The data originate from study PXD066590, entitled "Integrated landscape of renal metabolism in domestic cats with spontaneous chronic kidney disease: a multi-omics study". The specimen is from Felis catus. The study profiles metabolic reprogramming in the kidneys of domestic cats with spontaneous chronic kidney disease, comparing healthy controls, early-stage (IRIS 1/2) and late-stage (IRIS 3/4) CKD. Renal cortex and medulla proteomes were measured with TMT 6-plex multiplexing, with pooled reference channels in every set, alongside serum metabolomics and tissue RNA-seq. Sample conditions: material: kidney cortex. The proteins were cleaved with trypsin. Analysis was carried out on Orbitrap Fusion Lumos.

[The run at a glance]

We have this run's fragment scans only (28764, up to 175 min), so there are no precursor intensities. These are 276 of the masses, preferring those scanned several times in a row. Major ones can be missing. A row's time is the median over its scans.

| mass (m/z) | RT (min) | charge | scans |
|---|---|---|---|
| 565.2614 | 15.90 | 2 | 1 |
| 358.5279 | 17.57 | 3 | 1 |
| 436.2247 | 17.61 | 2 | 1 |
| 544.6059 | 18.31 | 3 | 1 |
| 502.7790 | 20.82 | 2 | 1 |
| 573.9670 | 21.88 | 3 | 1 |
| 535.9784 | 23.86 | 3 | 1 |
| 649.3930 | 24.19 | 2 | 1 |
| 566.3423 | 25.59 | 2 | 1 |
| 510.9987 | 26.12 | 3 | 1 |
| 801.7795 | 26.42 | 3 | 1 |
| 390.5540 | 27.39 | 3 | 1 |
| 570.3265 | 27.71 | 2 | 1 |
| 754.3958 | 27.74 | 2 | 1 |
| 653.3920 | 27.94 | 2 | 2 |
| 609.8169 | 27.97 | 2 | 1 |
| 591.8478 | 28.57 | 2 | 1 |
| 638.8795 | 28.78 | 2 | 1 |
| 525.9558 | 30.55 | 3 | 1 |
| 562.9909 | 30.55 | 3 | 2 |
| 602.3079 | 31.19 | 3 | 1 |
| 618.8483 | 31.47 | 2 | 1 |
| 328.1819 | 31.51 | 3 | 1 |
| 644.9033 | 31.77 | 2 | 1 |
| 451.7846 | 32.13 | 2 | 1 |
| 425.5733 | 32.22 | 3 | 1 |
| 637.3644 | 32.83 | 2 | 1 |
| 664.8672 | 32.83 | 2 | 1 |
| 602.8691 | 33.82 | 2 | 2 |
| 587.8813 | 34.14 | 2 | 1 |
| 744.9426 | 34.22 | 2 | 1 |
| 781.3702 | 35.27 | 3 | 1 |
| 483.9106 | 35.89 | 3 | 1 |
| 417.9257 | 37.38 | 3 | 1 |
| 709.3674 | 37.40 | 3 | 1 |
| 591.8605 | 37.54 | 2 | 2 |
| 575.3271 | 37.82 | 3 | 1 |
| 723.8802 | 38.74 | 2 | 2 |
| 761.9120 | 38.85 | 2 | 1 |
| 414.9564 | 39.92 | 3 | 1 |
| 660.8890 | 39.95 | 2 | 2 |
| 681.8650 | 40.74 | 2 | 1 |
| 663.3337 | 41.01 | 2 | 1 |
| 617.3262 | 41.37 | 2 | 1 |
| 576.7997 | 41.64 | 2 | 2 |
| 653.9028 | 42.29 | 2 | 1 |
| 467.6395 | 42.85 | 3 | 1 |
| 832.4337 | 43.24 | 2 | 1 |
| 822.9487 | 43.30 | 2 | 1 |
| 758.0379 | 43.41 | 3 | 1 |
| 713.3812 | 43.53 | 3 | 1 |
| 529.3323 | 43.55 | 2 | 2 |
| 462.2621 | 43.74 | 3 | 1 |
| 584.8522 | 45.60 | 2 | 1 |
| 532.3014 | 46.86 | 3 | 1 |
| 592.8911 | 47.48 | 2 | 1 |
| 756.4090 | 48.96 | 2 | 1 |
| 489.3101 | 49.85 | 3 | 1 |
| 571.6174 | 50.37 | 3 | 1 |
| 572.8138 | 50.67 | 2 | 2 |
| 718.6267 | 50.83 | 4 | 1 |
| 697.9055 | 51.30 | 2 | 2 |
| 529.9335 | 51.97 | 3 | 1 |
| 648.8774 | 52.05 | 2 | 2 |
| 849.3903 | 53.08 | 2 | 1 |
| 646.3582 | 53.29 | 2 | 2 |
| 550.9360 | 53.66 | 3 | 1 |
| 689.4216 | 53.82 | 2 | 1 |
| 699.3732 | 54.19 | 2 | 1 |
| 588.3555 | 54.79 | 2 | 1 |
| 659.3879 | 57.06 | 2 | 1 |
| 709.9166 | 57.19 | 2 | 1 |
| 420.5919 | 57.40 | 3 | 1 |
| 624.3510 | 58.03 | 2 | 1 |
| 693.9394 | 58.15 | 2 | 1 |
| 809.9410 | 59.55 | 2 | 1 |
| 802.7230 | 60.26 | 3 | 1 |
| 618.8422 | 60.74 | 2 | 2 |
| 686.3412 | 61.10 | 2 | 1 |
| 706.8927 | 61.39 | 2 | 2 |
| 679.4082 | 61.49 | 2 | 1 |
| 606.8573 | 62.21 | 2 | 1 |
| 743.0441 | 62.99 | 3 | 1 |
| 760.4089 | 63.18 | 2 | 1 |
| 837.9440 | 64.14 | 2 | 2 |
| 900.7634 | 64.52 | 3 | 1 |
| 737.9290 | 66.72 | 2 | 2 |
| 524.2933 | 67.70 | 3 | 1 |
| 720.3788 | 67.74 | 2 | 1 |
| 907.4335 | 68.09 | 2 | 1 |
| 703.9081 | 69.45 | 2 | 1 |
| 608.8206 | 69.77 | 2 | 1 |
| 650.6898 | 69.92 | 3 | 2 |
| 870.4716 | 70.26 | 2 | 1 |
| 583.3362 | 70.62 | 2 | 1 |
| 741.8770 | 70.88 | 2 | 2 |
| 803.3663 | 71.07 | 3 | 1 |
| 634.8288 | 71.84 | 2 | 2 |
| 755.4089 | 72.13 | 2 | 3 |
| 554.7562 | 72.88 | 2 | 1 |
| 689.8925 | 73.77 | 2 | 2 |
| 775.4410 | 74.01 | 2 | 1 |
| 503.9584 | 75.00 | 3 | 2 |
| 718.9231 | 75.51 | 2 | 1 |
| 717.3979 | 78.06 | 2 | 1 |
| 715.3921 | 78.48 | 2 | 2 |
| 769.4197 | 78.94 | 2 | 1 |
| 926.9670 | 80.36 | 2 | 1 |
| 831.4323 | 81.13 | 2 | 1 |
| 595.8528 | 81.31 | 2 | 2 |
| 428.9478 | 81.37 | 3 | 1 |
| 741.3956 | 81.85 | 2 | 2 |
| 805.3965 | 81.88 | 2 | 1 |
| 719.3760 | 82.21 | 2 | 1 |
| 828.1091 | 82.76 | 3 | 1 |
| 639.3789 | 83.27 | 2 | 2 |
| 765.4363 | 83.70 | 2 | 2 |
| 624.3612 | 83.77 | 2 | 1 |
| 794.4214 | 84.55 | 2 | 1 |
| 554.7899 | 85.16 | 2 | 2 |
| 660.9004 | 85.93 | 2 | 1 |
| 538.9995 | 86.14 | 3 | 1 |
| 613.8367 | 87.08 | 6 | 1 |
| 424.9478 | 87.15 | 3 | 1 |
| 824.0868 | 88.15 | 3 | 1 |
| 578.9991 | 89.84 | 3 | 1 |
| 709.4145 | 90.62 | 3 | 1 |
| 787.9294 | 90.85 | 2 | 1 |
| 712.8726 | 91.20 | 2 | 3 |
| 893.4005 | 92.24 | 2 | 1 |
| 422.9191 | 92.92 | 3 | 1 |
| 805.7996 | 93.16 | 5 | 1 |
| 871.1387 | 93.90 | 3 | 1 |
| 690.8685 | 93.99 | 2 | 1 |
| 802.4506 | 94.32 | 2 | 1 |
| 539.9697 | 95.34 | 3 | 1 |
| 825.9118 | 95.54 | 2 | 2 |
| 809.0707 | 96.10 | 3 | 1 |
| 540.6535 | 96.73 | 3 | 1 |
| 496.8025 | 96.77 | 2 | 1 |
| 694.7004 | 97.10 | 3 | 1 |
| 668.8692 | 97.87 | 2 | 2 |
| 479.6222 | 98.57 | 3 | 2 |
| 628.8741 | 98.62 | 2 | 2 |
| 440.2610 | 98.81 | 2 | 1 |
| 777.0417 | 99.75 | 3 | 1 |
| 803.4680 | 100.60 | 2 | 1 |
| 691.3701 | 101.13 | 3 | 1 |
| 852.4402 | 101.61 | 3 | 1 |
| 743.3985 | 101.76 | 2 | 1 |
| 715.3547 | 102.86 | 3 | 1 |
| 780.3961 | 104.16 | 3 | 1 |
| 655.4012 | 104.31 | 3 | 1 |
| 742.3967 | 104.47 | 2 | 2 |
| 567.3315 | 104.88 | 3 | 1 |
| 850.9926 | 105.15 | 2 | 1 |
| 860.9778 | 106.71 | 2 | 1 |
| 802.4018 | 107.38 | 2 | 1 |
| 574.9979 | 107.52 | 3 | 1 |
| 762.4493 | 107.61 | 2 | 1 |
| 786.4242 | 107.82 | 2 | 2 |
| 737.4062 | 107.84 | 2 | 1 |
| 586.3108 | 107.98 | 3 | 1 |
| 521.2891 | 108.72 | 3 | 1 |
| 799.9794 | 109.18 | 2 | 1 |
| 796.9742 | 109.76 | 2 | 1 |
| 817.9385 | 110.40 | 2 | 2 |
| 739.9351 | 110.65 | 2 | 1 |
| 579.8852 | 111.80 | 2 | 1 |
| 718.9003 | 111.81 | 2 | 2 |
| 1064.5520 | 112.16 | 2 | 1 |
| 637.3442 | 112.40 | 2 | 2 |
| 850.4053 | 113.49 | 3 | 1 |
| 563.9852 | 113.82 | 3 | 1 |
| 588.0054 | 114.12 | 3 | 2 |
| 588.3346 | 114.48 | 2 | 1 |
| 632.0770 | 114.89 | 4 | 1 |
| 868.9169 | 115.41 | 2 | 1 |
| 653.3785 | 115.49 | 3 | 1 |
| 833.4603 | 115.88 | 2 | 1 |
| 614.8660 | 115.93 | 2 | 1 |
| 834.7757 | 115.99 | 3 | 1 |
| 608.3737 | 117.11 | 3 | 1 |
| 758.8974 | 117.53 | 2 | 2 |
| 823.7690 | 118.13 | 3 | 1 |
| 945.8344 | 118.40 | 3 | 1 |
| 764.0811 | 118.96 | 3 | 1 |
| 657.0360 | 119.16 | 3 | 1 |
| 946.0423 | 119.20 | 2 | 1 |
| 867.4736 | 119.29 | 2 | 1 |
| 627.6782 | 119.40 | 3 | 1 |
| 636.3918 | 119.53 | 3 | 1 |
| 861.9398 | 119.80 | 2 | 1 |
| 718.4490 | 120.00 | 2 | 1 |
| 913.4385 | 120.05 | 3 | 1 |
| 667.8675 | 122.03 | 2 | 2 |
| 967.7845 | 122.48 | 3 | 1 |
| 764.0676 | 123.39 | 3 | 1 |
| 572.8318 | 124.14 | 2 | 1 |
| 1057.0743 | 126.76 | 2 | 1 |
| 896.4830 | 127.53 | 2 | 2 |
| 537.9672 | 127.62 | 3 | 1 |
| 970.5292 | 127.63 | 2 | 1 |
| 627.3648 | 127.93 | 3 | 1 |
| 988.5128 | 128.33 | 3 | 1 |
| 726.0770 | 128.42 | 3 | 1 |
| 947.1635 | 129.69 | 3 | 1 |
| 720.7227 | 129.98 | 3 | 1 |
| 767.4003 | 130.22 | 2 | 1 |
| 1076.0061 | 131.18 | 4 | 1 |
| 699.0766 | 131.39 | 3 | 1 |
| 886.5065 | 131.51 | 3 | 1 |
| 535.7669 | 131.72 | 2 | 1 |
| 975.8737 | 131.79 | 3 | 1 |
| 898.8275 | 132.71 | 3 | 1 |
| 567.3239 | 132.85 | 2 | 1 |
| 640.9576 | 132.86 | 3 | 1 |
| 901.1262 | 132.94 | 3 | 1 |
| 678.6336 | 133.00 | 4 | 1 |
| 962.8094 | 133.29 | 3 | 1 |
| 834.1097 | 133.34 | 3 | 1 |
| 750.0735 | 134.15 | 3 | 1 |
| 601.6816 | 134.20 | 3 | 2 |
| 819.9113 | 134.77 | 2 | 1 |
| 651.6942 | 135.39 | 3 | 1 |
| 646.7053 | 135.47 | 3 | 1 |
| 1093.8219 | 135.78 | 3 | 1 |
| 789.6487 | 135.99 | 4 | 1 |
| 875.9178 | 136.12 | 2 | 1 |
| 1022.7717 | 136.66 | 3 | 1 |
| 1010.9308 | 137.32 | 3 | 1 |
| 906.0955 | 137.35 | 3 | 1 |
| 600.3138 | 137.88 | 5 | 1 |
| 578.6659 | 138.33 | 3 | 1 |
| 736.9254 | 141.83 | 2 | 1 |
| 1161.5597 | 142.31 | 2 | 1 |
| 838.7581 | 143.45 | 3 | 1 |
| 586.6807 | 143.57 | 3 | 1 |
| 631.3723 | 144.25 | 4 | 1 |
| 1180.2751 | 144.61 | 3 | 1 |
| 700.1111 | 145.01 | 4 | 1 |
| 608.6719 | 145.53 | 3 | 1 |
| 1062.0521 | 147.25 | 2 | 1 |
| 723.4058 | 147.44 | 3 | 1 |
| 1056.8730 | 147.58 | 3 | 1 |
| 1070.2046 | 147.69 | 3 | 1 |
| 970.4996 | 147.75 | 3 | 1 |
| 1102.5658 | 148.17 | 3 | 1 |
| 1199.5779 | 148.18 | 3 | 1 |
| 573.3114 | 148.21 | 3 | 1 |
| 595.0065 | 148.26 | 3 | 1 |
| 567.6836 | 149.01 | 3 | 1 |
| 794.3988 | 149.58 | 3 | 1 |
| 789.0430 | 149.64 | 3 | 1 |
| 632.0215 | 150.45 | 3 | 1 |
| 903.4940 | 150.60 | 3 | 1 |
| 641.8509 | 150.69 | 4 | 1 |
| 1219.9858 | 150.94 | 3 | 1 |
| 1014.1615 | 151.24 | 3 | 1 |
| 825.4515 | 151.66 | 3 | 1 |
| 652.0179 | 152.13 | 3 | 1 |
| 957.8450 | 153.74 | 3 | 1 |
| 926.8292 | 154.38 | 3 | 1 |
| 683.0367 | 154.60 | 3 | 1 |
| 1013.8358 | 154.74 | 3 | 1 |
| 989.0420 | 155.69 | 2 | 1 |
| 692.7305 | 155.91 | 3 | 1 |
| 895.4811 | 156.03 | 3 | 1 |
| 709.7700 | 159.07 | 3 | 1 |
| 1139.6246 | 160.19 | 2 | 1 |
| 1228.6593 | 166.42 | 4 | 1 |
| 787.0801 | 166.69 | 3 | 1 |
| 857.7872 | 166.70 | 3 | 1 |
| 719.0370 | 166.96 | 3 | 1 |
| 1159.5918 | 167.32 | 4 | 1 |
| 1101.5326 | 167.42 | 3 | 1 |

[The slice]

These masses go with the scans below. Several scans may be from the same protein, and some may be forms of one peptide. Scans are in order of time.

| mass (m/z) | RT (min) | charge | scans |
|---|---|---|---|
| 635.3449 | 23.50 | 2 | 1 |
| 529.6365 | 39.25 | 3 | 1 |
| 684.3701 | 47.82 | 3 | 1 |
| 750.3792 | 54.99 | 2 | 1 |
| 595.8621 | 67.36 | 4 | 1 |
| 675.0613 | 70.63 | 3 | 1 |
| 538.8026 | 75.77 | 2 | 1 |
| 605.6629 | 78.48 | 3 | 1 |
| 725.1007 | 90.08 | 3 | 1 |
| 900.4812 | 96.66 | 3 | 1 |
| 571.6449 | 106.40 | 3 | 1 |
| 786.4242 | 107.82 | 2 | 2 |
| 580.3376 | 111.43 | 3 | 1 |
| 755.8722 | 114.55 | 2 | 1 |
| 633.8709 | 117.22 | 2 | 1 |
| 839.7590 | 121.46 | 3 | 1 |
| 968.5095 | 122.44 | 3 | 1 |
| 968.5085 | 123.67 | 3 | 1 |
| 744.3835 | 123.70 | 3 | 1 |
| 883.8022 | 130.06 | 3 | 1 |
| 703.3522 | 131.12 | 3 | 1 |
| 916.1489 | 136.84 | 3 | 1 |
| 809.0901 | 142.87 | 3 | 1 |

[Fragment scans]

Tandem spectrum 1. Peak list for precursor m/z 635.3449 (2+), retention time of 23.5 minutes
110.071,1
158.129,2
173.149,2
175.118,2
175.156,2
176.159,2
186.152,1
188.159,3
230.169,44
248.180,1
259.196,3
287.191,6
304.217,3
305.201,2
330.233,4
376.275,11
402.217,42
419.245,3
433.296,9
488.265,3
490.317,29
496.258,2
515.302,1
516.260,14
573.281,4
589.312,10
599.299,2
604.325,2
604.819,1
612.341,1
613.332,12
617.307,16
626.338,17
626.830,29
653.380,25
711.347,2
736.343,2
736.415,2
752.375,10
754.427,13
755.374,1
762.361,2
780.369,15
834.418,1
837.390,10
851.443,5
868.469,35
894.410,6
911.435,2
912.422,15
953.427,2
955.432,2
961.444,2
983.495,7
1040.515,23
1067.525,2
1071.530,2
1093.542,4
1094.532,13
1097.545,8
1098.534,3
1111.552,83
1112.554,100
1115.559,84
Peak labels: tag ion (230.169) | a1 (259.196) | b1 (287.191) | y1 (376.275) | b2 (402.217) | y2 (433.296) | a3 (488.265) | y3 (490.317) | b3 (516.260) | a4 (589.312) | b4-H2O (599.299) | b4 (617.307) | precursor-H2O²⁺ (626.338) | precursor-NH3²⁺ (626.830) | y4 (653.380) | y5-H2O (736.415) | a5 (752.375) | y5 (754.427) | b5-H2O (762.361) | b5 (780.369) | b6 (837.390) | y6-NH3 (851.443) | y6 (868.469) | b7 (894.410) | y7 (983.495)
Likeliest peptide: [TMT6plex]-GDNTYGGK[TMT6plex] [99%]

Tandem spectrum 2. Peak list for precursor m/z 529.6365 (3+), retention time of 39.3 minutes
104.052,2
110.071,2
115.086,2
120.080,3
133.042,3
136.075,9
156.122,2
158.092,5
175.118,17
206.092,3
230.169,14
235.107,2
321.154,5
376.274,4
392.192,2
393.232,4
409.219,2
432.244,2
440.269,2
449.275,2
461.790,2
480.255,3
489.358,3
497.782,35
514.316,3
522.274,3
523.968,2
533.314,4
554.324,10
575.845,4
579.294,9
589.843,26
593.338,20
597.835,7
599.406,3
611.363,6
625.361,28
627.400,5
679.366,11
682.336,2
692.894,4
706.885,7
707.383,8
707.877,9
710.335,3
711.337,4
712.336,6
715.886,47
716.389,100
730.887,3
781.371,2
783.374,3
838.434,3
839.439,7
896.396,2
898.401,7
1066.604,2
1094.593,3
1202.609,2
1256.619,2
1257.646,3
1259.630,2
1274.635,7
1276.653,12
Peak labels: immonium Y (136.075) | y1-NH3 (158.092) | y1 (175.118) | tag ion (230.169) | y2-NH3 (321.154) | y3-NH3 (392.192) | b1 (393.232) | y3 (409.219) | b3²⁺ (440.269) | y4 (480.255) | b4²⁺ (497.782) | b2 (522.274) | y7²⁺ (533.314) | b5²⁺ (554.324) | b6²⁺ (589.843) | y5 (593.338) | y8²⁺ (597.835) | b7²⁺ (625.361)
Likeliest peptide: [TMT6plex]-YEK[TMT6plex]DIAAYR [99%]

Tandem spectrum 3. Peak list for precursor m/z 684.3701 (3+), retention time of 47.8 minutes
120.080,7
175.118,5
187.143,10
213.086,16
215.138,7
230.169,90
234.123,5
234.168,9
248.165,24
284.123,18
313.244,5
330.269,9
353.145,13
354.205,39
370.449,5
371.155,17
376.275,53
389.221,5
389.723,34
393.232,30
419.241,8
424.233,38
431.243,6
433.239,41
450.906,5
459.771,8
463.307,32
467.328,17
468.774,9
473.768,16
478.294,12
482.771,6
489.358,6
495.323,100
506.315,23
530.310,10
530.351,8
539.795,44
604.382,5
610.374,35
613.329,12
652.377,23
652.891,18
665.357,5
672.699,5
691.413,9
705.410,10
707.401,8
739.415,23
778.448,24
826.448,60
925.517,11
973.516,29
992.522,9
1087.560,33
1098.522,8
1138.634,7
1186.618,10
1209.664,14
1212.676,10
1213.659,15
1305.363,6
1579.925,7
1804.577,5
Peak labels: immonium F (120.080) | int PD (213.086) | tag ion (230.169) | b2²⁺ (248.165) | int PDA (284.123) | a1 (330.269) | b4²⁺ (354.205) | int PDAS (371.155) | y1 (376.275) | b5²⁺ (389.723) | b6-H2O²⁺ (424.233) | b6²⁺ (433.239) | y2 (463.307) | a2 (467.328) | b7-H2O²⁺ (473.768) | b2-NH3 (478.294) | b7²⁺ (482.771) | b2 (495.323) | b8²⁺ (539.795) | y3 (610.374) | b9²⁺ (613.329) | b4 (707.401) | y4 (739.415) | y5 (826.448) | y6 (973.516) | y7 (1087.560) | y8 (1186.618)
Likeliest peptide: [TMT6plex]-KHPDASVNFSEFSK[TMT6plex] [60%] or K[TMT6plex]HPDASVNFSEFSK[TMT6plex] [40%]
The site of the modification is ambiguous.

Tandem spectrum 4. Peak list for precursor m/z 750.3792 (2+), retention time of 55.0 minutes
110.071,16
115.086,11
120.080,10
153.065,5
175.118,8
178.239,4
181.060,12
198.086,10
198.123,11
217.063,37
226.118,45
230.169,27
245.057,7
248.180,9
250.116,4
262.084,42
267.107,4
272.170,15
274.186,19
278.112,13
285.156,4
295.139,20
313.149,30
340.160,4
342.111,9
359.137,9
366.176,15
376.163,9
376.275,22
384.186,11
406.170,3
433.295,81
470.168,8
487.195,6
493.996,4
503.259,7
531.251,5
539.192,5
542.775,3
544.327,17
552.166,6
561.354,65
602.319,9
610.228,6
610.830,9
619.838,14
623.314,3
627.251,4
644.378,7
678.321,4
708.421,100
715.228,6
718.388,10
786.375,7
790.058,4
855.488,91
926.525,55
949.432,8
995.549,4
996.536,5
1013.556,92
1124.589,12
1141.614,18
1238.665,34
Peak labels: immonium F (120.080) | b2-CH4SO (198.086) | int PQ-CO (198.123) | int PQ (226.118) | tag ion (230.169) | b2-NH3 (245.057) | b2 (262.084) | b3-CH4SO (295.139) | int PQS (313.149) | int NPQ (340.160) | b3-NH3 (342.111) | b3 (359.137) | y1 (376.275) | int PQSA (384.186) | y2 (433.295) | b4-NH3 (470.168) | b4 (487.195) | int PQSAF (531.251) | y3-NH3 (544.327) | y3 (561.354) | y9-H2O²⁺ (610.830) | y9²⁺ (619.838) | b6-H2O (627.251) | int PQSAFF (678.321) | y4 (708.421) | y5 (855.488) | y6 (926.525) | y7-H2O (995.549) | y7-NH3 (996.536) | y7 (1013.556) | y8-NH3 (1124.589) | y8 (1141.614) | y9 (1238.665)
Likeliest peptide: M[Oxidation]NPQSAFFQGK[TMT6plex] [99%]

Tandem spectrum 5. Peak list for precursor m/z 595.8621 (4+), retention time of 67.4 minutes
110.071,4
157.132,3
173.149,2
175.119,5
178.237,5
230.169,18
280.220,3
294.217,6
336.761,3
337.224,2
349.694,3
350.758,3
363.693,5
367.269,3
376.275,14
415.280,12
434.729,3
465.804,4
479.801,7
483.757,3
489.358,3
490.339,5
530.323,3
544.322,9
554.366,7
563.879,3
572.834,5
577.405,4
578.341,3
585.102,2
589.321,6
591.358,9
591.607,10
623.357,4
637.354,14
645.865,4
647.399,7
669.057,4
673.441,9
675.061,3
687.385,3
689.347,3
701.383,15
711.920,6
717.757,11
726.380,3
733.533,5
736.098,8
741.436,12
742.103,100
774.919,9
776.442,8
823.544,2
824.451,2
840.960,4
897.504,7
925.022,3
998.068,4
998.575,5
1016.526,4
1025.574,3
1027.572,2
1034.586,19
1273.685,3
Peak labels: tag ion (230.169) | b1²⁺ (294.217) | b2²⁺ (350.758) | y2²⁺ (367.269) | y1 (376.275) | b3²⁺ (415.280) | b4²⁺ (479.801) | y4²⁺ (490.339) | b5²⁺ (544.322) | y5²⁺ (554.366) | b6²⁺ (572.834) | precursor-H2O⁴⁺ (591.358) | precursor-NH3⁴⁺ (591.607) | b7²⁺ (637.354) | y7²⁺ (647.399) | b11³⁺ (669.057) | b8²⁺ (701.383) | y8²⁺ (711.920) | y2 (733.533) | b9²⁺ (774.919) | y9²⁺ (776.442) | b10²⁺ (824.451) | y10²⁺ (840.960) | y11²⁺ (897.504)
Likeliest peptide: [TMT6plex]-K[TMT6plex]LEEEGEQFVK[TMT6plex]K[TMT6plex] [99%]

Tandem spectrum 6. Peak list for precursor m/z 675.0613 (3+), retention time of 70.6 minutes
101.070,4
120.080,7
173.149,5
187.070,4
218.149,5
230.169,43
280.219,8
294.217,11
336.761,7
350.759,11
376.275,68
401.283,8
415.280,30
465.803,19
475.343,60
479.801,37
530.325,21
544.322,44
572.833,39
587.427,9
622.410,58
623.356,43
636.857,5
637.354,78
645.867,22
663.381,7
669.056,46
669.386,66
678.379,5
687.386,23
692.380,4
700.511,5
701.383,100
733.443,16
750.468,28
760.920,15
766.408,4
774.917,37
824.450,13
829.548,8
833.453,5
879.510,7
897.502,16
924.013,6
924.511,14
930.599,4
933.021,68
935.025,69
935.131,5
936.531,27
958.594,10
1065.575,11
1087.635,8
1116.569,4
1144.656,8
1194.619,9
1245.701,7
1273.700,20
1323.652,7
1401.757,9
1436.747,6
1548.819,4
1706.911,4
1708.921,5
Relative to scan 5, this peptide measures about 357.26 Da lighter. Recurring here: scan 5's b4²⁺, b5²⁺, b6²⁺, b7²⁺, b8²⁺, b9²⁺, b10²⁺ and y1.
Peak labels: immonium Q (101.070) | immonium F (120.080) | int EG (187.070) | tag ion (230.169) | b1²⁺ (294.217) | b2²⁺ (350.759) | y1 (376.275) | b3²⁺ (415.280) | y2 (475.343) | b4²⁺ (479.801) | b5²⁺ (544.322) | b6²⁺ (572.833) | b1 (587.427) | y3 (622.410) | b7²⁺ (637.354) | precursor-H2O³⁺ (669.056) | precursor-NH3³⁺ (669.386) | b8-H2O²⁺ (692.380) | b2 (700.511) | b8²⁺ (701.383) | y4-NH3 (733.443) | y4 (750.468) | b9-NH3²⁺ (766.408) | b9²⁺ (774.917) | b10²⁺ (824.450) | b3 (829.548) | y5 (879.510) | a4 (930.599) | y6 (936.531) | b4 (958.594) | y7 (1065.575) | b5 (1087.635) | b6 (1144.656) | y8 (1194.619) | a7 (1245.701) | b7 (1273.700) | y9 (1323.652) | b8 (1401.757) | y10 (1436.747) | b9 (1548.819)
Likeliest peptide: [TMT6plex]-K[TMT6plex]LEEEGEQFVK[TMT6plex] [99%]

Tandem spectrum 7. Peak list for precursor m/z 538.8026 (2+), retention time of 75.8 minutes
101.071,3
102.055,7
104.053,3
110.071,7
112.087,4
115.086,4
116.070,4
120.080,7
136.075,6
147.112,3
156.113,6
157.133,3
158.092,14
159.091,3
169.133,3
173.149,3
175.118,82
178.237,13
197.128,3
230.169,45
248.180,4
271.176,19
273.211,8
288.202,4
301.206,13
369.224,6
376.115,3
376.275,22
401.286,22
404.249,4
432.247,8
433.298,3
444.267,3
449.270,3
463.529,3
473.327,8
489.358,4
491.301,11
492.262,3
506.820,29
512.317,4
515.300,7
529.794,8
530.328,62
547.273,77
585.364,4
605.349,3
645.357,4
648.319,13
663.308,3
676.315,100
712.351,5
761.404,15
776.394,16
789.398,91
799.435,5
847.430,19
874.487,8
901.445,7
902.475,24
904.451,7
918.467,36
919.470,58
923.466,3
Peak labels: immonium E (102.055) | immonium M (104.053) | immonium R-NH3 (112.087) | y1-NH3 (158.092) | y1 (175.118) | tag ion (230.169) | y2-NH3 (271.176) | a1 (273.211) | y2 (288.202) | b1 (301.206) | int MDE (376.115) | y3 (401.286) | a2 (404.249) | b2 (432.247) | y4-H2O (512.317) | precursor-H2O²⁺ (529.794) | y4 (530.328) | b3 (547.273) | y5 (645.357) | a4 (648.319) | b4 (676.315) | a5 (761.404) | y6 (776.394) | b5 (789.398) | a6 (874.487) | b6 (902.475)
Likeliest peptide: [TMT6plex]-AMDELLR [99%]

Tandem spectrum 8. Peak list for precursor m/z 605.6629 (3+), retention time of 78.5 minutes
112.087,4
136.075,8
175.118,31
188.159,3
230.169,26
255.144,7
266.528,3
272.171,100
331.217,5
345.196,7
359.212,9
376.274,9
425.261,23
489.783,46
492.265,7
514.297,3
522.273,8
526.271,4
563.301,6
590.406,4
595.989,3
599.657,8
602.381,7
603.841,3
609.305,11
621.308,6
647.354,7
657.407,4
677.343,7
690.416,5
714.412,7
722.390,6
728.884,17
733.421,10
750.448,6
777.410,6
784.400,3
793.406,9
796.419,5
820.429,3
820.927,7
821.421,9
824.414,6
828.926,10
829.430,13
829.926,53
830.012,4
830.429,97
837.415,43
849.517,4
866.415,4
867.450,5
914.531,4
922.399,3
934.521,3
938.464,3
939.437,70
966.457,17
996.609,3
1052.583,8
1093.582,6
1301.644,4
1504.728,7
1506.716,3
Peak labels: immonium R-NH3 (112.087) | immonium Y (136.075) | y1 (175.118) | tag ion (230.169) | a1 (331.217) | b1 (359.212) | y5²⁺ (425.261) | y6²⁺ (489.783) | b2 (522.273) | precursor-H2O³⁺ (599.657) | y3-NH3 (602.381) | y8²⁺ (603.841) | b3 (609.305) | y9²⁺ (647.354) | b4 (722.390) | y10²⁺ (728.884) | y4-NH3 (733.421) | y4 (750.448) | b9²⁺ (777.410) | b10²⁺ (820.927) | b5 (837.415) | y5 (849.517) | a6 (938.464) | b6 (966.457) | y7 (1093.582)
Likeliest peptide: [TMT6plex]-EYSLDEVMK[TMT6plex]SR [99%]

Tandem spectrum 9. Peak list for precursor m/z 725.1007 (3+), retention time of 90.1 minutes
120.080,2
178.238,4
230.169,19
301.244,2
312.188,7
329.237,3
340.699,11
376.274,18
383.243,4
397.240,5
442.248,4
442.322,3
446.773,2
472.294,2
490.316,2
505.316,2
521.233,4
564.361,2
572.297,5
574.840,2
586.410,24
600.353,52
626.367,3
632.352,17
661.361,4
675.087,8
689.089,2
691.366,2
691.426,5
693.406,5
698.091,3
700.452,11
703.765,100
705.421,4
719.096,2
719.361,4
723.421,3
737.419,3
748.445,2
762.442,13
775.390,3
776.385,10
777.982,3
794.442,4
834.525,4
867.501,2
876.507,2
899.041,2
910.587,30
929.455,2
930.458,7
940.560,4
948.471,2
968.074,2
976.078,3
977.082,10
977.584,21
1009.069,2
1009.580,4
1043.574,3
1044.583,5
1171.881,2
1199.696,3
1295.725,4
Peak labels: tag ion (230.169) | y1 (376.274) | b2-CH4SO (442.248) | b6²⁺ (574.840) | y3 (586.410) | b4-CH4SO (626.367) | b7²⁺ (632.352) | y4 (700.452) | precursor-CH4SO³⁺ (703.765) | precursor-H2O³⁺ (719.096) | b9²⁺ (737.419) | y10²⁺ (777.982) | b10²⁺ (794.442) | y11²⁺ (834.525) | y12²⁺ (899.041) | y6 (910.587) | b7-CH4SO (1199.696)
Likeliest peptide: [TMT6plex]-M[Oxidation]EIATK[TMT6plex]DPLNPIK[TMT6plex] [99%]

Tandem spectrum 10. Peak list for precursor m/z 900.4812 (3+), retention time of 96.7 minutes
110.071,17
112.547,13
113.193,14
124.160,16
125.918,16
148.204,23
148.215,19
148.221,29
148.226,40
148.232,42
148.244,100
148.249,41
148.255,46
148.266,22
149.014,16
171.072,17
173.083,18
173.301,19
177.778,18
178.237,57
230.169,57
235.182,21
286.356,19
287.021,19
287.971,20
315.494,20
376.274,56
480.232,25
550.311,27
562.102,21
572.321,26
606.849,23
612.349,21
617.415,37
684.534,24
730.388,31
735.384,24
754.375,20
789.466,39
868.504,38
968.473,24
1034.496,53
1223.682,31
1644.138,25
Peak labels: immonium H (110.071) | tag ion (230.169) | y1 (376.274) | y9²⁺ (612.349) | y3 (617.415) | y5 (789.466) | b9 (1034.496) | y9 (1223.682)
Likeliest peptide: [TMT6plex]-SGTTNESGALSLEPSHIGDLQK[TMT6plex] [60%]

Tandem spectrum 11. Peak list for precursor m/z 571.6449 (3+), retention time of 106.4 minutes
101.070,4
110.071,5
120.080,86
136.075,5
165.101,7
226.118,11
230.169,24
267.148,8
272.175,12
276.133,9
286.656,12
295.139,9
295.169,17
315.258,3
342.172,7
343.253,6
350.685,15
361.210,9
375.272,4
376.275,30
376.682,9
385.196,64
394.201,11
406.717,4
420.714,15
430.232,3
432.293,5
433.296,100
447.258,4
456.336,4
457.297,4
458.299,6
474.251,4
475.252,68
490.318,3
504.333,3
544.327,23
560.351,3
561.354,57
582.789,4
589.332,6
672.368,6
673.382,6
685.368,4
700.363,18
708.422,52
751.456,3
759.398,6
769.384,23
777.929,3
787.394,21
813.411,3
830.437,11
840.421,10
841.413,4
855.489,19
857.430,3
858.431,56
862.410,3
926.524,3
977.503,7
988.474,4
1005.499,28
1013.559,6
Against scan 4, this peptide measures about 213.17 Da heavier. The peaks in common include that scan's y1, y2, y3, y4, y5, y6 and y7. Shifted by that mass: scan 4's b2 to 475.252, b4 to 700.363.
Peak labels: immonium Q (101.070) | immonium F (120.080) | int PQ (226.118) | tag ion (230.169) | int FQ (276.133) | b1 (361.210) | y1 (376.275) | y2 (433.296) | a2 (447.258) | b2 (475.252) | y3-NH3 (544.327) | y3 (561.354) | a4 (672.368) | b4 (700.363) | y4 (708.422) | a5 (759.398) | b5-H2O (769.384) | b5 (787.394) | a6 (830.437) | b6-H2O (840.421) | b6-NH3 (841.413) | y5 (855.489) | b6 (858.431) | y6 (926.524) | a7 (977.503) | b7-NH3 (988.474) | b7 (1005.499) | y7 (1013.559)
Likeliest peptide: [TMT6plex]-MNPQSAFFQGK[TMT6plex] [99%]

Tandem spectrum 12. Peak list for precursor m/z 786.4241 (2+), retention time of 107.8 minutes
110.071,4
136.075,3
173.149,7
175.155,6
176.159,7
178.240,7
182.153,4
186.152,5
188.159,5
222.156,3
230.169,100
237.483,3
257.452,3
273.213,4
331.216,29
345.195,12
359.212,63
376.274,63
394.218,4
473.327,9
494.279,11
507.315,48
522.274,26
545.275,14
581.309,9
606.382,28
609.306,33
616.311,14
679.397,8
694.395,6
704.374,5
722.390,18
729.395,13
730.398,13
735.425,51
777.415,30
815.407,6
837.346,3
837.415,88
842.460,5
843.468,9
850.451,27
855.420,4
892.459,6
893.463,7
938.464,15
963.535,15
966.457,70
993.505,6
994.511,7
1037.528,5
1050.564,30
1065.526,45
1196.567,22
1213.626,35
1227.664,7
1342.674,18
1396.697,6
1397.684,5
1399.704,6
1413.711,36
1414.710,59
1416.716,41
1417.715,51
Relative to scan 8, this peptide measures about 243.13 Da lighter. The peaks in common include scan 8's b1, b2, b3, b4, b5 and b6. Shifted by that mass: that scan's y4 to 507.315 (y2 here), y5 to 606.382 (y3 here), y7 to 850.451 (y5 here).
Peak labels: immonium Y (136.075) | tag ion (230.169) | a1 (331.216) | b1 (359.212) | y1 (376.274) | a2 (494.279) | y2 (507.315) | b2 (522.274) | a3 (581.309) | y3 (606.382) | b3 (609.306) | a4 (694.395) | b4-H2O (704.374) | b4 (722.390) | y4 (735.425) | precursor-H2O²⁺ (777.415) | b5 (837.415) | y5 (850.451) | a6 (938.464) | y6 (963.535) | b6 (966.457) | a7 (1037.528) | y7 (1050.564) | b7 (1065.526) | b8 (1196.567) | y8 (1213.626)
Likeliest peptide: [TMT6plex]-EYSLDEVMK[TMT6plex] [99%]

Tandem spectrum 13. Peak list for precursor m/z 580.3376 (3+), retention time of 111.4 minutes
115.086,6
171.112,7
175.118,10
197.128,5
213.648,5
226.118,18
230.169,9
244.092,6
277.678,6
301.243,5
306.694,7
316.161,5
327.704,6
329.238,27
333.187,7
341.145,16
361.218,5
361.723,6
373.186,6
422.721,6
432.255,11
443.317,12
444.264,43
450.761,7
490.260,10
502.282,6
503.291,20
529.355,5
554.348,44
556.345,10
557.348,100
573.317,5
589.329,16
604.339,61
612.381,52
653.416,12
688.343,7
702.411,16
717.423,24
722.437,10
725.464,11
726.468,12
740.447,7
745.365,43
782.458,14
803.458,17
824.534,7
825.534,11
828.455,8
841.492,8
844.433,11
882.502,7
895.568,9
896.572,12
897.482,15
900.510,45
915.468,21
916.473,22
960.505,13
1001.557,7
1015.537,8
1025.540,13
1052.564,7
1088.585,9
Peak labels: y1 (175.118) | tag ion (230.169) | y5²⁺ (306.694) | b3 (502.282) | b4 (573.317) | y5 (612.381) | b5 (688.343) | y6 (725.464) | b6 (745.365) | y7 (824.534) | b7 (844.433) | y8 (895.568) | b8 (915.468) | b8 M+1 (916.473)
Likeliest peptide: [TMT6plex]-GQSADGVAVIPVLQR [99%]
Looks chimeric with: [TMT6plex]-VDLPQDQLTAVTGR (3+, m/z 581.33): y3 (333.187) | y4 (432.255) | b2 (444.264) | y5 (503.291) | b3 (557.348) | y6 (604.339) | y7 (717.423) | b5 (782.458) | b6 (897.482) | y9 (960.505) | b7 (1025.540)

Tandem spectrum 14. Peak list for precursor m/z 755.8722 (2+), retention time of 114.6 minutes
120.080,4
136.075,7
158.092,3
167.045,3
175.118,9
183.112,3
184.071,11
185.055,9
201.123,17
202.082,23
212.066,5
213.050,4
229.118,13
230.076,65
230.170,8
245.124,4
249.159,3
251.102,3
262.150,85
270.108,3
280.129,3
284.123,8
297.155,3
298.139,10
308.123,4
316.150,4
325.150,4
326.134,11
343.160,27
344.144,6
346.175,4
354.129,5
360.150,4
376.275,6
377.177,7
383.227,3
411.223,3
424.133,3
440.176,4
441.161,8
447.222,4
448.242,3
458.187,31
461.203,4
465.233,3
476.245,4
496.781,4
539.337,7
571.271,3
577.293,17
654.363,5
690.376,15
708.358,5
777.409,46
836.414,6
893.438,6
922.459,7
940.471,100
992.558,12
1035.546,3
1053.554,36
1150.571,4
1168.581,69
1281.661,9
Peak labels: immonium Y (136.075) | y1-NH3 (158.092) | y1 (175.118) | int SL-H2O (183.112) | int SL (201.123) | a2 (202.082) | b2-H2O (212.066) | b2-NH3 (213.050) | int DI (229.118) | b2 (230.076) | y2-NH3 (245.124) | int YS (251.102) | y2 (262.150) | int TVD-H2O (298.139) | int TVD (316.150) | b3-H2O (325.150) | b3-NH3 (326.134) | b3 (343.160) | int DID (344.144) | y3-NH3 (360.150) | y3 (377.177) | b4-H2O (440.176) | b4-NH3 (441.161) | b4 (458.187) | int YSLT (465.233) | y4 (476.245) | b5 (571.271) | y5 (577.293) | y6 (690.376) | y7 (777.409) | y8-H2O (922.459) | y8 (940.471) | y9-H2O (1035.546) | y9 (1053.554) | y10-H2O (1150.571) | y10 (1168.581) | y11 (1281.661)
Likeliest peptide: NDIDIYSLTVDSR [99%]

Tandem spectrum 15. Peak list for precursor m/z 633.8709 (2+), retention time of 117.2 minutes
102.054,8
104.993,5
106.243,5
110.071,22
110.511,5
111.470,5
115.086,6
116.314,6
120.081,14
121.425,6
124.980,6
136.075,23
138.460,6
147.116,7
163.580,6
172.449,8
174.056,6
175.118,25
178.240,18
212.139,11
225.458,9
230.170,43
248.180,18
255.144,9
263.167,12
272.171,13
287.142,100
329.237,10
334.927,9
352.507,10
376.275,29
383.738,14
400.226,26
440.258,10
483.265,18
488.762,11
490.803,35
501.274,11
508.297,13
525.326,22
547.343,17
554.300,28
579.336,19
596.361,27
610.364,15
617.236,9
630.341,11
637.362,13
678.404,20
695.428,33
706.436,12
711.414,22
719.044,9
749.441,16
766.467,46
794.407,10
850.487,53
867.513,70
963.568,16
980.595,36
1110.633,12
Peak labels: b1 (174.056) | y1 (175.118) | y2-NH3 (255.144) | y2 (272.171) | b2 (287.142) | y7²⁺ (383.738) | b3 (400.226) | b4-H2O (483.265) | y9²⁺ (490.803) | b4 (501.274) | y4-NH3 (508.297) | y4 (525.326) | y10²⁺ (547.343) | b5-H2O (554.300) | y5-NH3 (579.336) | y5 (596.361) | y6-NH3 (678.404) | y6 (695.428) | y7-NH3 (749.441) | y7 (766.467) | y8-NH3 (850.487) | y8 (867.513) | y9-NH3 (963.568) | y9 (980.595)
Likeliest peptide: [Acetyl]-MLLTAVAPRPR [99%]

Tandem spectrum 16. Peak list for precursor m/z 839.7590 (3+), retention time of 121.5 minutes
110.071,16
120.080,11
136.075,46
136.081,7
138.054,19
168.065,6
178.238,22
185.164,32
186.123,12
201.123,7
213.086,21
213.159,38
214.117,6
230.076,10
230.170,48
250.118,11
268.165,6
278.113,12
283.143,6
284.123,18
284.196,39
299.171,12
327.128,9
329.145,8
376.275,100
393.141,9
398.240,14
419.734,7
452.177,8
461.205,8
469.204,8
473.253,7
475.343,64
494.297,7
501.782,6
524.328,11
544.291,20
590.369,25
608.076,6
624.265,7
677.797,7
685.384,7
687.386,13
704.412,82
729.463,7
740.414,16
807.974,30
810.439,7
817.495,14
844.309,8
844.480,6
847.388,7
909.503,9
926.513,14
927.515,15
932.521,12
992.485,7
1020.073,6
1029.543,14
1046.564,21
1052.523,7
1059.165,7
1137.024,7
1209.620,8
Peak labels: immonium Y (136.075) | a2 (185.164) | int NV-CO (186.123) | int DP (213.086) | b2 (213.159) | int NV (214.117) | int ND (230.076) | tag ion (230.170) | int NY-CO (250.118) | int NY (278.113) | int PDA (284.123) | b3 (284.196) | int AIN (299.171) | int NVD (329.145) | y1 (376.275) | int YND (393.141) | int AINV (398.240) | int PDAAN (469.204) | y2 (475.343) | b5-NH3 (494.297) | y3 (590.369) | y4-NH3 (687.386) | y4 (704.412) | y5 (817.495) | y6 (932.521) | y7-NH3 (1029.543) | y7 (1046.564) | b10 (1052.523) | y8 (1209.620)
Likeliest peptide: VIAINVDDPDAANYNDINDVK[TMT6plex] [99%]

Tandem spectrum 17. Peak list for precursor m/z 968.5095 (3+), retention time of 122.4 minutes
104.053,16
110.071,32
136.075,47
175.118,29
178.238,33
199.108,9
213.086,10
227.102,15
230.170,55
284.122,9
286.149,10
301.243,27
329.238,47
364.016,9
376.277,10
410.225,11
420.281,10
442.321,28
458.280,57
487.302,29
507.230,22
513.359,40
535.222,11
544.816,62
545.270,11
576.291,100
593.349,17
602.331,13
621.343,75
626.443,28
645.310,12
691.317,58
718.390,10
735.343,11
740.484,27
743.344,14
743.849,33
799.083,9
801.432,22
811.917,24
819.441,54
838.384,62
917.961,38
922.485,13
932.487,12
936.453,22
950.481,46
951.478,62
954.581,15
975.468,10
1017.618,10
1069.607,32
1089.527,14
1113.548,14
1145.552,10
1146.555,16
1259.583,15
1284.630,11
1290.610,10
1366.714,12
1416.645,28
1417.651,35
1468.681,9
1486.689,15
Peak labels: immonium Y (136.075) | y1 (175.118) | tag ion (230.170) | int PDA (284.122) | a1 (301.243) | b1 (329.238) | b2 (442.321) | y6²⁺ (487.302) | b3 (513.359) | y7²⁺ (544.816) | y8²⁺ (602.331) | b4 (626.443) | b5 (740.484) | y12²⁺ (811.917) | y14²⁺ (917.961) | b7 (954.581) | y15²⁺ (975.468) | b8 (1069.607) | y9 (1366.714)
Likeliest peptide: [TMT6plex]-VIAINVDDPDAANYN[Deamidated]DINDVK[TMT6plex]R [85%] or [TMT6plex]-VIAINVDDPDAANYNDIN[Deamidated]DVK[TMT6plex]R [5%]
The site of the modification is ambiguous.

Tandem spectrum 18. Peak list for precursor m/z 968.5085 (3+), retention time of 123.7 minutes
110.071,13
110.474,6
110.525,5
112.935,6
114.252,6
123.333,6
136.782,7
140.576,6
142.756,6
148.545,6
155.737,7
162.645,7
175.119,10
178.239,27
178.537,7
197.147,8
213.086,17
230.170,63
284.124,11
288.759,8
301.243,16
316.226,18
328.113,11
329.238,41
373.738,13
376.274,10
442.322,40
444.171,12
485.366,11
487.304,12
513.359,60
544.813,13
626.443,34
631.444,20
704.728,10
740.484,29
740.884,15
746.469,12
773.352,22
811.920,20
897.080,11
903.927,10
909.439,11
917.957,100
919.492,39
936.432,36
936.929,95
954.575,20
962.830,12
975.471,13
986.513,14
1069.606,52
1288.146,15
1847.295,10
The same precursor as scan 17. The peaks in common include that scan's b7, b8, y1, y6²⁺, y7²⁺, y12²⁺, y14²⁺ and y15²⁺.
Peak labels: y1 (175.119) | int DP (213.086) | tag ion (230.170) | int PDA (284.124) | a1 (301.243) | y3²⁺ (316.226) | int DDP (328.113) | b1 (329.238) | y4²⁺ (373.738) | b2 (442.322) | int NVDD (444.171) | a3 (485.366) | y6²⁺ (487.304) | b3 (513.359) | y7²⁺ (544.813) | b4 (626.443) | y3 (631.444) | b5 (740.484) | y10²⁺ (740.884) | y4 (746.469) | y12²⁺ (811.920) | y14-NH3²⁺ (909.439) | y14²⁺ (917.957) | b7 (954.575) | precursor-NH3³⁺ (962.830) | y15²⁺ (975.471) | b8 (1069.606) | y21²⁺ (1288.146)
Likeliest peptide: [TMT6plex]-VIAINVDDPDAANYN[Deamidated]DINDVK[TMT6plex]R [60%] or [TMT6plex]-VIAINVDDPDAANYNDIN[Deamidated]DVK[TMT6plex]R [20%] or [TMT6plex]-VIAINVDDPDAAN[Deamidated]YNDINDVK[TMT6plex]R [15%]
The site of the modification is ambiguous.

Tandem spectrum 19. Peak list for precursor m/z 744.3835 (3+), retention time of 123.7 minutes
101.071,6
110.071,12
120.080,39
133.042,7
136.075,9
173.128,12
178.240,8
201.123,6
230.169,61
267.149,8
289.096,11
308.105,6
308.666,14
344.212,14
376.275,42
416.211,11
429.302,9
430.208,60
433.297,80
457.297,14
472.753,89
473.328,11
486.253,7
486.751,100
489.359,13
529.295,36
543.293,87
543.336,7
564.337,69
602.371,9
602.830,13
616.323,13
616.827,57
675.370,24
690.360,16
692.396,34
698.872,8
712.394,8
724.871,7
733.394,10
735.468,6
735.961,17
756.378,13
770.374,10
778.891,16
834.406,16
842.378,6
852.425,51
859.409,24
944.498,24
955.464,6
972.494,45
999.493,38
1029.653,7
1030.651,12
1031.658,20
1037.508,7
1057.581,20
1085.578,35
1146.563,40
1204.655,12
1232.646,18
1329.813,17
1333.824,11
Peak labels: immonium Q (101.071) | immonium F (120.080) | immonium C(cam) (133.042) | tag ion (230.169) | int C[Carbamidomethyl]Q (289.096) | int FC[Carbamidomethyl] (308.105) | b3²⁺ (308.666) | y1 (376.275) | b5²⁺ (430.208) | y2 (433.297) | b6²⁺ (486.751) | b7²⁺ (543.293) | y3 (564.337) | b3 (616.323) | b8²⁺ (616.827) | y4-NH3 (675.370) | b9²⁺ (690.360) | y4 (692.396) | b10²⁺ (770.374) | b11²⁺ (834.406) | b5-NH3 (842.378) | y5 (852.425) | b5 (859.409) | a6 (944.498) | b6-NH3 (955.464) | b6 (972.494) | y6 (999.493) | a7 (1057.581) | b7 (1085.578) | y7 (1146.563) | a8 (1204.655) | b8 (1232.646)
Likeliest peptide: [TMT6plex]-RDDENLIFFC[Carbamidomethyl]QMGK[TMT6plex] [99%]

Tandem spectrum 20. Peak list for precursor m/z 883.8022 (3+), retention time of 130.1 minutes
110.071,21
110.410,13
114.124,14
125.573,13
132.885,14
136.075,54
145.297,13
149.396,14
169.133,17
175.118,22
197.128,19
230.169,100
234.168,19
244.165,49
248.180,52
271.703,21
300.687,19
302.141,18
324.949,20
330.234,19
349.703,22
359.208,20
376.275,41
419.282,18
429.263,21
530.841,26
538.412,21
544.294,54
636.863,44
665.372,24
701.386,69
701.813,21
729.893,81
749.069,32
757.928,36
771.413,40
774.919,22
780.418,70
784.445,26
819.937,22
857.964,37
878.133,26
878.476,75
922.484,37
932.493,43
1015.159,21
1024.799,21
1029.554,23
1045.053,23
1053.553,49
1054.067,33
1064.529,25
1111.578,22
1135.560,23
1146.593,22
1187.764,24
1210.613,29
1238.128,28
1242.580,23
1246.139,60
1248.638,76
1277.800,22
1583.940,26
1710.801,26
Peak labels: y1 (175.118) | tag ion (230.169) | y3-NH3 (302.141) | a1 (330.234) | b2 (429.263) | b3 (544.294) | b7²⁺ (636.863) | b8²⁺ (701.386) | b9²⁺ (757.928) | b10-H2O²⁺ (784.445) | b11²⁺ (857.964) | precursor-NH3³⁺ (878.133) | b12²⁺ (922.484) | y15²⁺ (932.493) | b14²⁺ (1029.554) | y17-NH3²⁺ (1045.053) | y17²⁺ (1053.553) | y10 (1064.529) | y11 (1135.560) | y19²⁺ (1146.593) | b19²⁺ (1238.128) | y12 (1248.638)
Likeliest peptide: [TMT6plex]-QADLEK[TMT6plex]EELAEELTSSVSGR [99%]

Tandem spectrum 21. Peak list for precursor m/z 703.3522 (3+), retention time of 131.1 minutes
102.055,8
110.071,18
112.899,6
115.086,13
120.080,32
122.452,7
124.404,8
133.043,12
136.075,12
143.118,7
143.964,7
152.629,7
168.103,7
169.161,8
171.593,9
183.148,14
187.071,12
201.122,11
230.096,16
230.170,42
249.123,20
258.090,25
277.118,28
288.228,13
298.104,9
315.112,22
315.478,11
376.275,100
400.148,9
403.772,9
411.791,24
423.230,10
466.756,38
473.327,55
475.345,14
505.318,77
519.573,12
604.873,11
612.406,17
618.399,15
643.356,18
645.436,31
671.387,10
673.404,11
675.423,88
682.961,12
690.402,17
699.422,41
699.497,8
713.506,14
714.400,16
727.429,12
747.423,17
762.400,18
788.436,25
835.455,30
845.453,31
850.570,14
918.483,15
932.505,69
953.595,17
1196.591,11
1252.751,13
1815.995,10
Peak labels: none made
Likeliest peptide: no confident match

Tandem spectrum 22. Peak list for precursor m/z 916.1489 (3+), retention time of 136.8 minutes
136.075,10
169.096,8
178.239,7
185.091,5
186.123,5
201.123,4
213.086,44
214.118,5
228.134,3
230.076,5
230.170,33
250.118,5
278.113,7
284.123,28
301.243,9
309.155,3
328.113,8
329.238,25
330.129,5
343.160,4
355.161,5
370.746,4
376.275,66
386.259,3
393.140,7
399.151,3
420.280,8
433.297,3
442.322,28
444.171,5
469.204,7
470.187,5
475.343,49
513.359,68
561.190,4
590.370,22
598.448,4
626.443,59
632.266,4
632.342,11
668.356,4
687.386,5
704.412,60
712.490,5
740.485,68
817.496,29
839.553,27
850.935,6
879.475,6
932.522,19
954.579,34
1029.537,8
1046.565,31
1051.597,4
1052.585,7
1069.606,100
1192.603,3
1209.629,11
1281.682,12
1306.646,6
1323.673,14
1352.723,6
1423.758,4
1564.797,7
Against scan 16, the neutral mass is about 229.17 Da heavier. Shared peaks include that scan's y1, y2, y3, y4, y5, y6, y7 and y8. Shifted by that mass: that scan's b2 to 442.322, b3 to 513.359, b10 to 1281.682.
Peak labels: immonium Y (136.075) | int DP-CO (185.091) | int NV-CO (186.123) | int DP (213.086) | int NV (214.118) | int IN (228.134) | int ND (230.076) | tag ion (230.170) | int NY-CO (250.118) | int NY (278.113) | int PDA (284.123) | a1 (301.243) | int DDP (328.113) | b1 (329.238) | int VDD (330.129) | int NDI (343.160) | int PDAA (355.161) | y1 (376.275) | int YND (393.140) | int DPDA (399.151) | b2 (442.322) | int NVDD (444.171) | int PDAAN (469.204) | y2 (475.343) | b3 (513.359) | y3 (590.370) | a4 (598.448) | b4 (626.443) | int PDAANY (632.266) | y4-NH3 (687.386) | y4 (704.412) | a5 (712.490) | b5 (740.485) | y5 (817.496) | b6 (839.553) | y6 (932.522) | b7 (954.579) | y7-NH3 (1029.537) | y7 (1046.565) | b8-H2O (1051.597) | b8-NH3 (1052.585) | b8 (1069.606) | y8-NH3 (1192.603) | y8 (1209.629) | b10 (1281.682) | y9-NH3 (1306.646) | y9 (1323.673) | b11 (1352.723) | b12 (1423.758)
Likeliest peptide: [TMT6plex]-VIAINVDDPDAANYNDINDVK[TMT6plex] [99%]

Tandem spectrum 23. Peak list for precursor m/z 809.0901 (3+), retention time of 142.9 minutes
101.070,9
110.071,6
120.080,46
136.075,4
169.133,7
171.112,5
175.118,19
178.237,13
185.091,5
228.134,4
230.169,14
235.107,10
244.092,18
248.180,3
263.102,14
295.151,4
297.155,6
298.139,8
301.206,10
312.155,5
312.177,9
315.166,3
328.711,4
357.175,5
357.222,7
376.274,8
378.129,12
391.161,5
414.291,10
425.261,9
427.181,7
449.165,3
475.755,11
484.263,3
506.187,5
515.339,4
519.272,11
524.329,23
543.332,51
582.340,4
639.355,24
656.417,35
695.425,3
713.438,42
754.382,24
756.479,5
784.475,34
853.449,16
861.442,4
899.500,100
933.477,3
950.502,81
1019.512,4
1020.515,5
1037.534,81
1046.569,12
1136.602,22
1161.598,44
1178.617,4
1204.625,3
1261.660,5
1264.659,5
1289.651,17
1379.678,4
Peak labels: immonium Q (101.070) | immonium H (110.071) | immonium F (120.080) | int LG (171.112) | y1 (175.118) | int SP (185.091) | int QV (228.134) | tag ion (230.169) | int DF-CO (235.107) | int DQ (244.092) | int DF (263.102) | y2-NH3 (295.151) | int QVS-H2O (297.155) | b1 (301.206) | int PVD (312.155) | y2 (312.177) | int QVS (315.166) | int LGAD (357.175) | int DFD (378.129) | int FDQ (391.161) | b2 (414.291) | y3 (425.261) | int PVDD (427.181) | int ADFD (449.165) | y8²⁺ (475.755) | int DFDQ (506.187) | a3 (515.339) | y9²⁺ (519.272) | y4 (524.329) | b3 (543.332) | y5 (639.355) | b4 (656.417) | b5-H2O (695.425) | b5 (713.438) | y6 (754.382) | a6 (756.479) | b6 (784.475) | y7 (853.449) | b7 (899.500) | y8-NH3 (933.477) | y8 (950.502) | y9-NH3 (1020.515) | y9 (1037.534) | b8 (1046.569) | y10 (1136.602) | b9 (1161.598) | a10 (1261.660) | y11 (1264.659) | b10 (1289.651) | y12 (1379.678)
Likeliest peptide: [TMT6plex]-ALELGADFDQVSPVDDVLHR [99%]

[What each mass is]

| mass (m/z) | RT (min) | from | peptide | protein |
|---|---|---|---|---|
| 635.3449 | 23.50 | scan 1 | [TMT6plex]-GDNTYGGK[TMT6plex] | SCP2 |
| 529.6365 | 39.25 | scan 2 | [TMT6plex]-YEK[TMT6plex]DIAAYR | HMGB1 |
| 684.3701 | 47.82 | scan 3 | [TMT6plex]-KHPDASVNFSEFSK[TMT6plex] (site uncertain) | HMGB1 |
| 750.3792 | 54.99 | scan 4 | M[Oxidation]NPQSAFFQGK[TMT6plex] | SCP2 |
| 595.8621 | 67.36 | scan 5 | [TMT6plex]-K[TMT6plex]LEEEGEQFVK[TMT6plex]K[TMT6plex] | SCP2 |
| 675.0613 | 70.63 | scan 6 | [TMT6plex]-K[TMT6plex]LEEEGEQFVK[TMT6plex] | SCP2 |
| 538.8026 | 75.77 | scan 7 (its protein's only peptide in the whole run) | [TMT6plex]-AMDELLR | CFAP58 (rests on one peptide) |
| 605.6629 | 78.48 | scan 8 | [TMT6plex]-EYSLDEVMK[TMT6plex]SR | SCP2 |
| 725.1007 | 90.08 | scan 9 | [TMT6plex]-M[Oxidation]EIATK[TMT6plex]DPLNPIK[TMT6plex] | PPA1 |
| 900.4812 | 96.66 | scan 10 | [TMT6plex]-SGTTNESGALSLEPSHIGDLQK[TMT6plex] (uncertain) | NUFIP2, if the peptide is right |
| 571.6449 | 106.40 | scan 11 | [TMT6plex]-MNPQSAFFQGK[TMT6plex] | SCP2 |
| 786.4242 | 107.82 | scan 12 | [TMT6plex]-EYSLDEVMK[TMT6plex] | SCP2 |
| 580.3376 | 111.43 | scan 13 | [TMT6plex]-GQSADGVAVIPVLQR | NUDT5 |
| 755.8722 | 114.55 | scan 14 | NDIDIYSLTVDSR | ITIH4 |
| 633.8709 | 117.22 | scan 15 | [Acetyl]-MLLTAVAPRPR | SCP2 |
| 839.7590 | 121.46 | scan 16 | VIAINVDDPDAANYNDINDVK[TMT6plex] | PPA1 |
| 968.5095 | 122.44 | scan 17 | [TMT6plex]-VIAINVDDPDAANYN[Deamidated]DINDVK[TMT6plex]R (site uncertain) | PPA1 |
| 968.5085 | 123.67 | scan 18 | [TMT6plex]-VIAINVDDPDAANYN[Deamidated]DINDVK[TMT6plex]R (site uncertain) | PPA1 |
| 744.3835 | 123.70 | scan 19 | [TMT6plex]-RDDENLIFFC[Carbamidomethyl]QMGK[TMT6plex] | TSTD1 |
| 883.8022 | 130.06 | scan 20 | [TMT6plex]-QADLEK[TMT6plex]EELAEELTSSVSGR | MYH11 |
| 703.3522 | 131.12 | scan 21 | no label | - |
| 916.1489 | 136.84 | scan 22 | [TMT6plex]-VIAINVDDPDAANYNDINDVK[TMT6plex] | PPA1 |
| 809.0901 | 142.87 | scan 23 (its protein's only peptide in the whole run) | [TMT6plex]-ALELGADFDQVSPVDDVLHR | PROM2 (rests on one peptide) |

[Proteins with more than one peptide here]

- Scans 1, 4, 5, 6, 8, 11, 12 and 15: 7 peptides of Sterol carrier protein 2 (SCP2, A0ABI7ZBT2). These scans cover residues 1-11, 221-231, 352-359, 458-469 and 527-537 of its 562 residues.
- Scans 2 and 3: 2 peptides of HMG box domain-containing protein (HMGB1, A0ABI7ZXN5). These scans cover residues 30-43 and 155-163 of its 215 residues.
- Scans 9, 16, 17, 18 and 22: 3 peptides of inorganic diphosphatase (PPA1, A0ABI7YW96). These scans cover residues 58-70 and 156-177 of its 289 residues.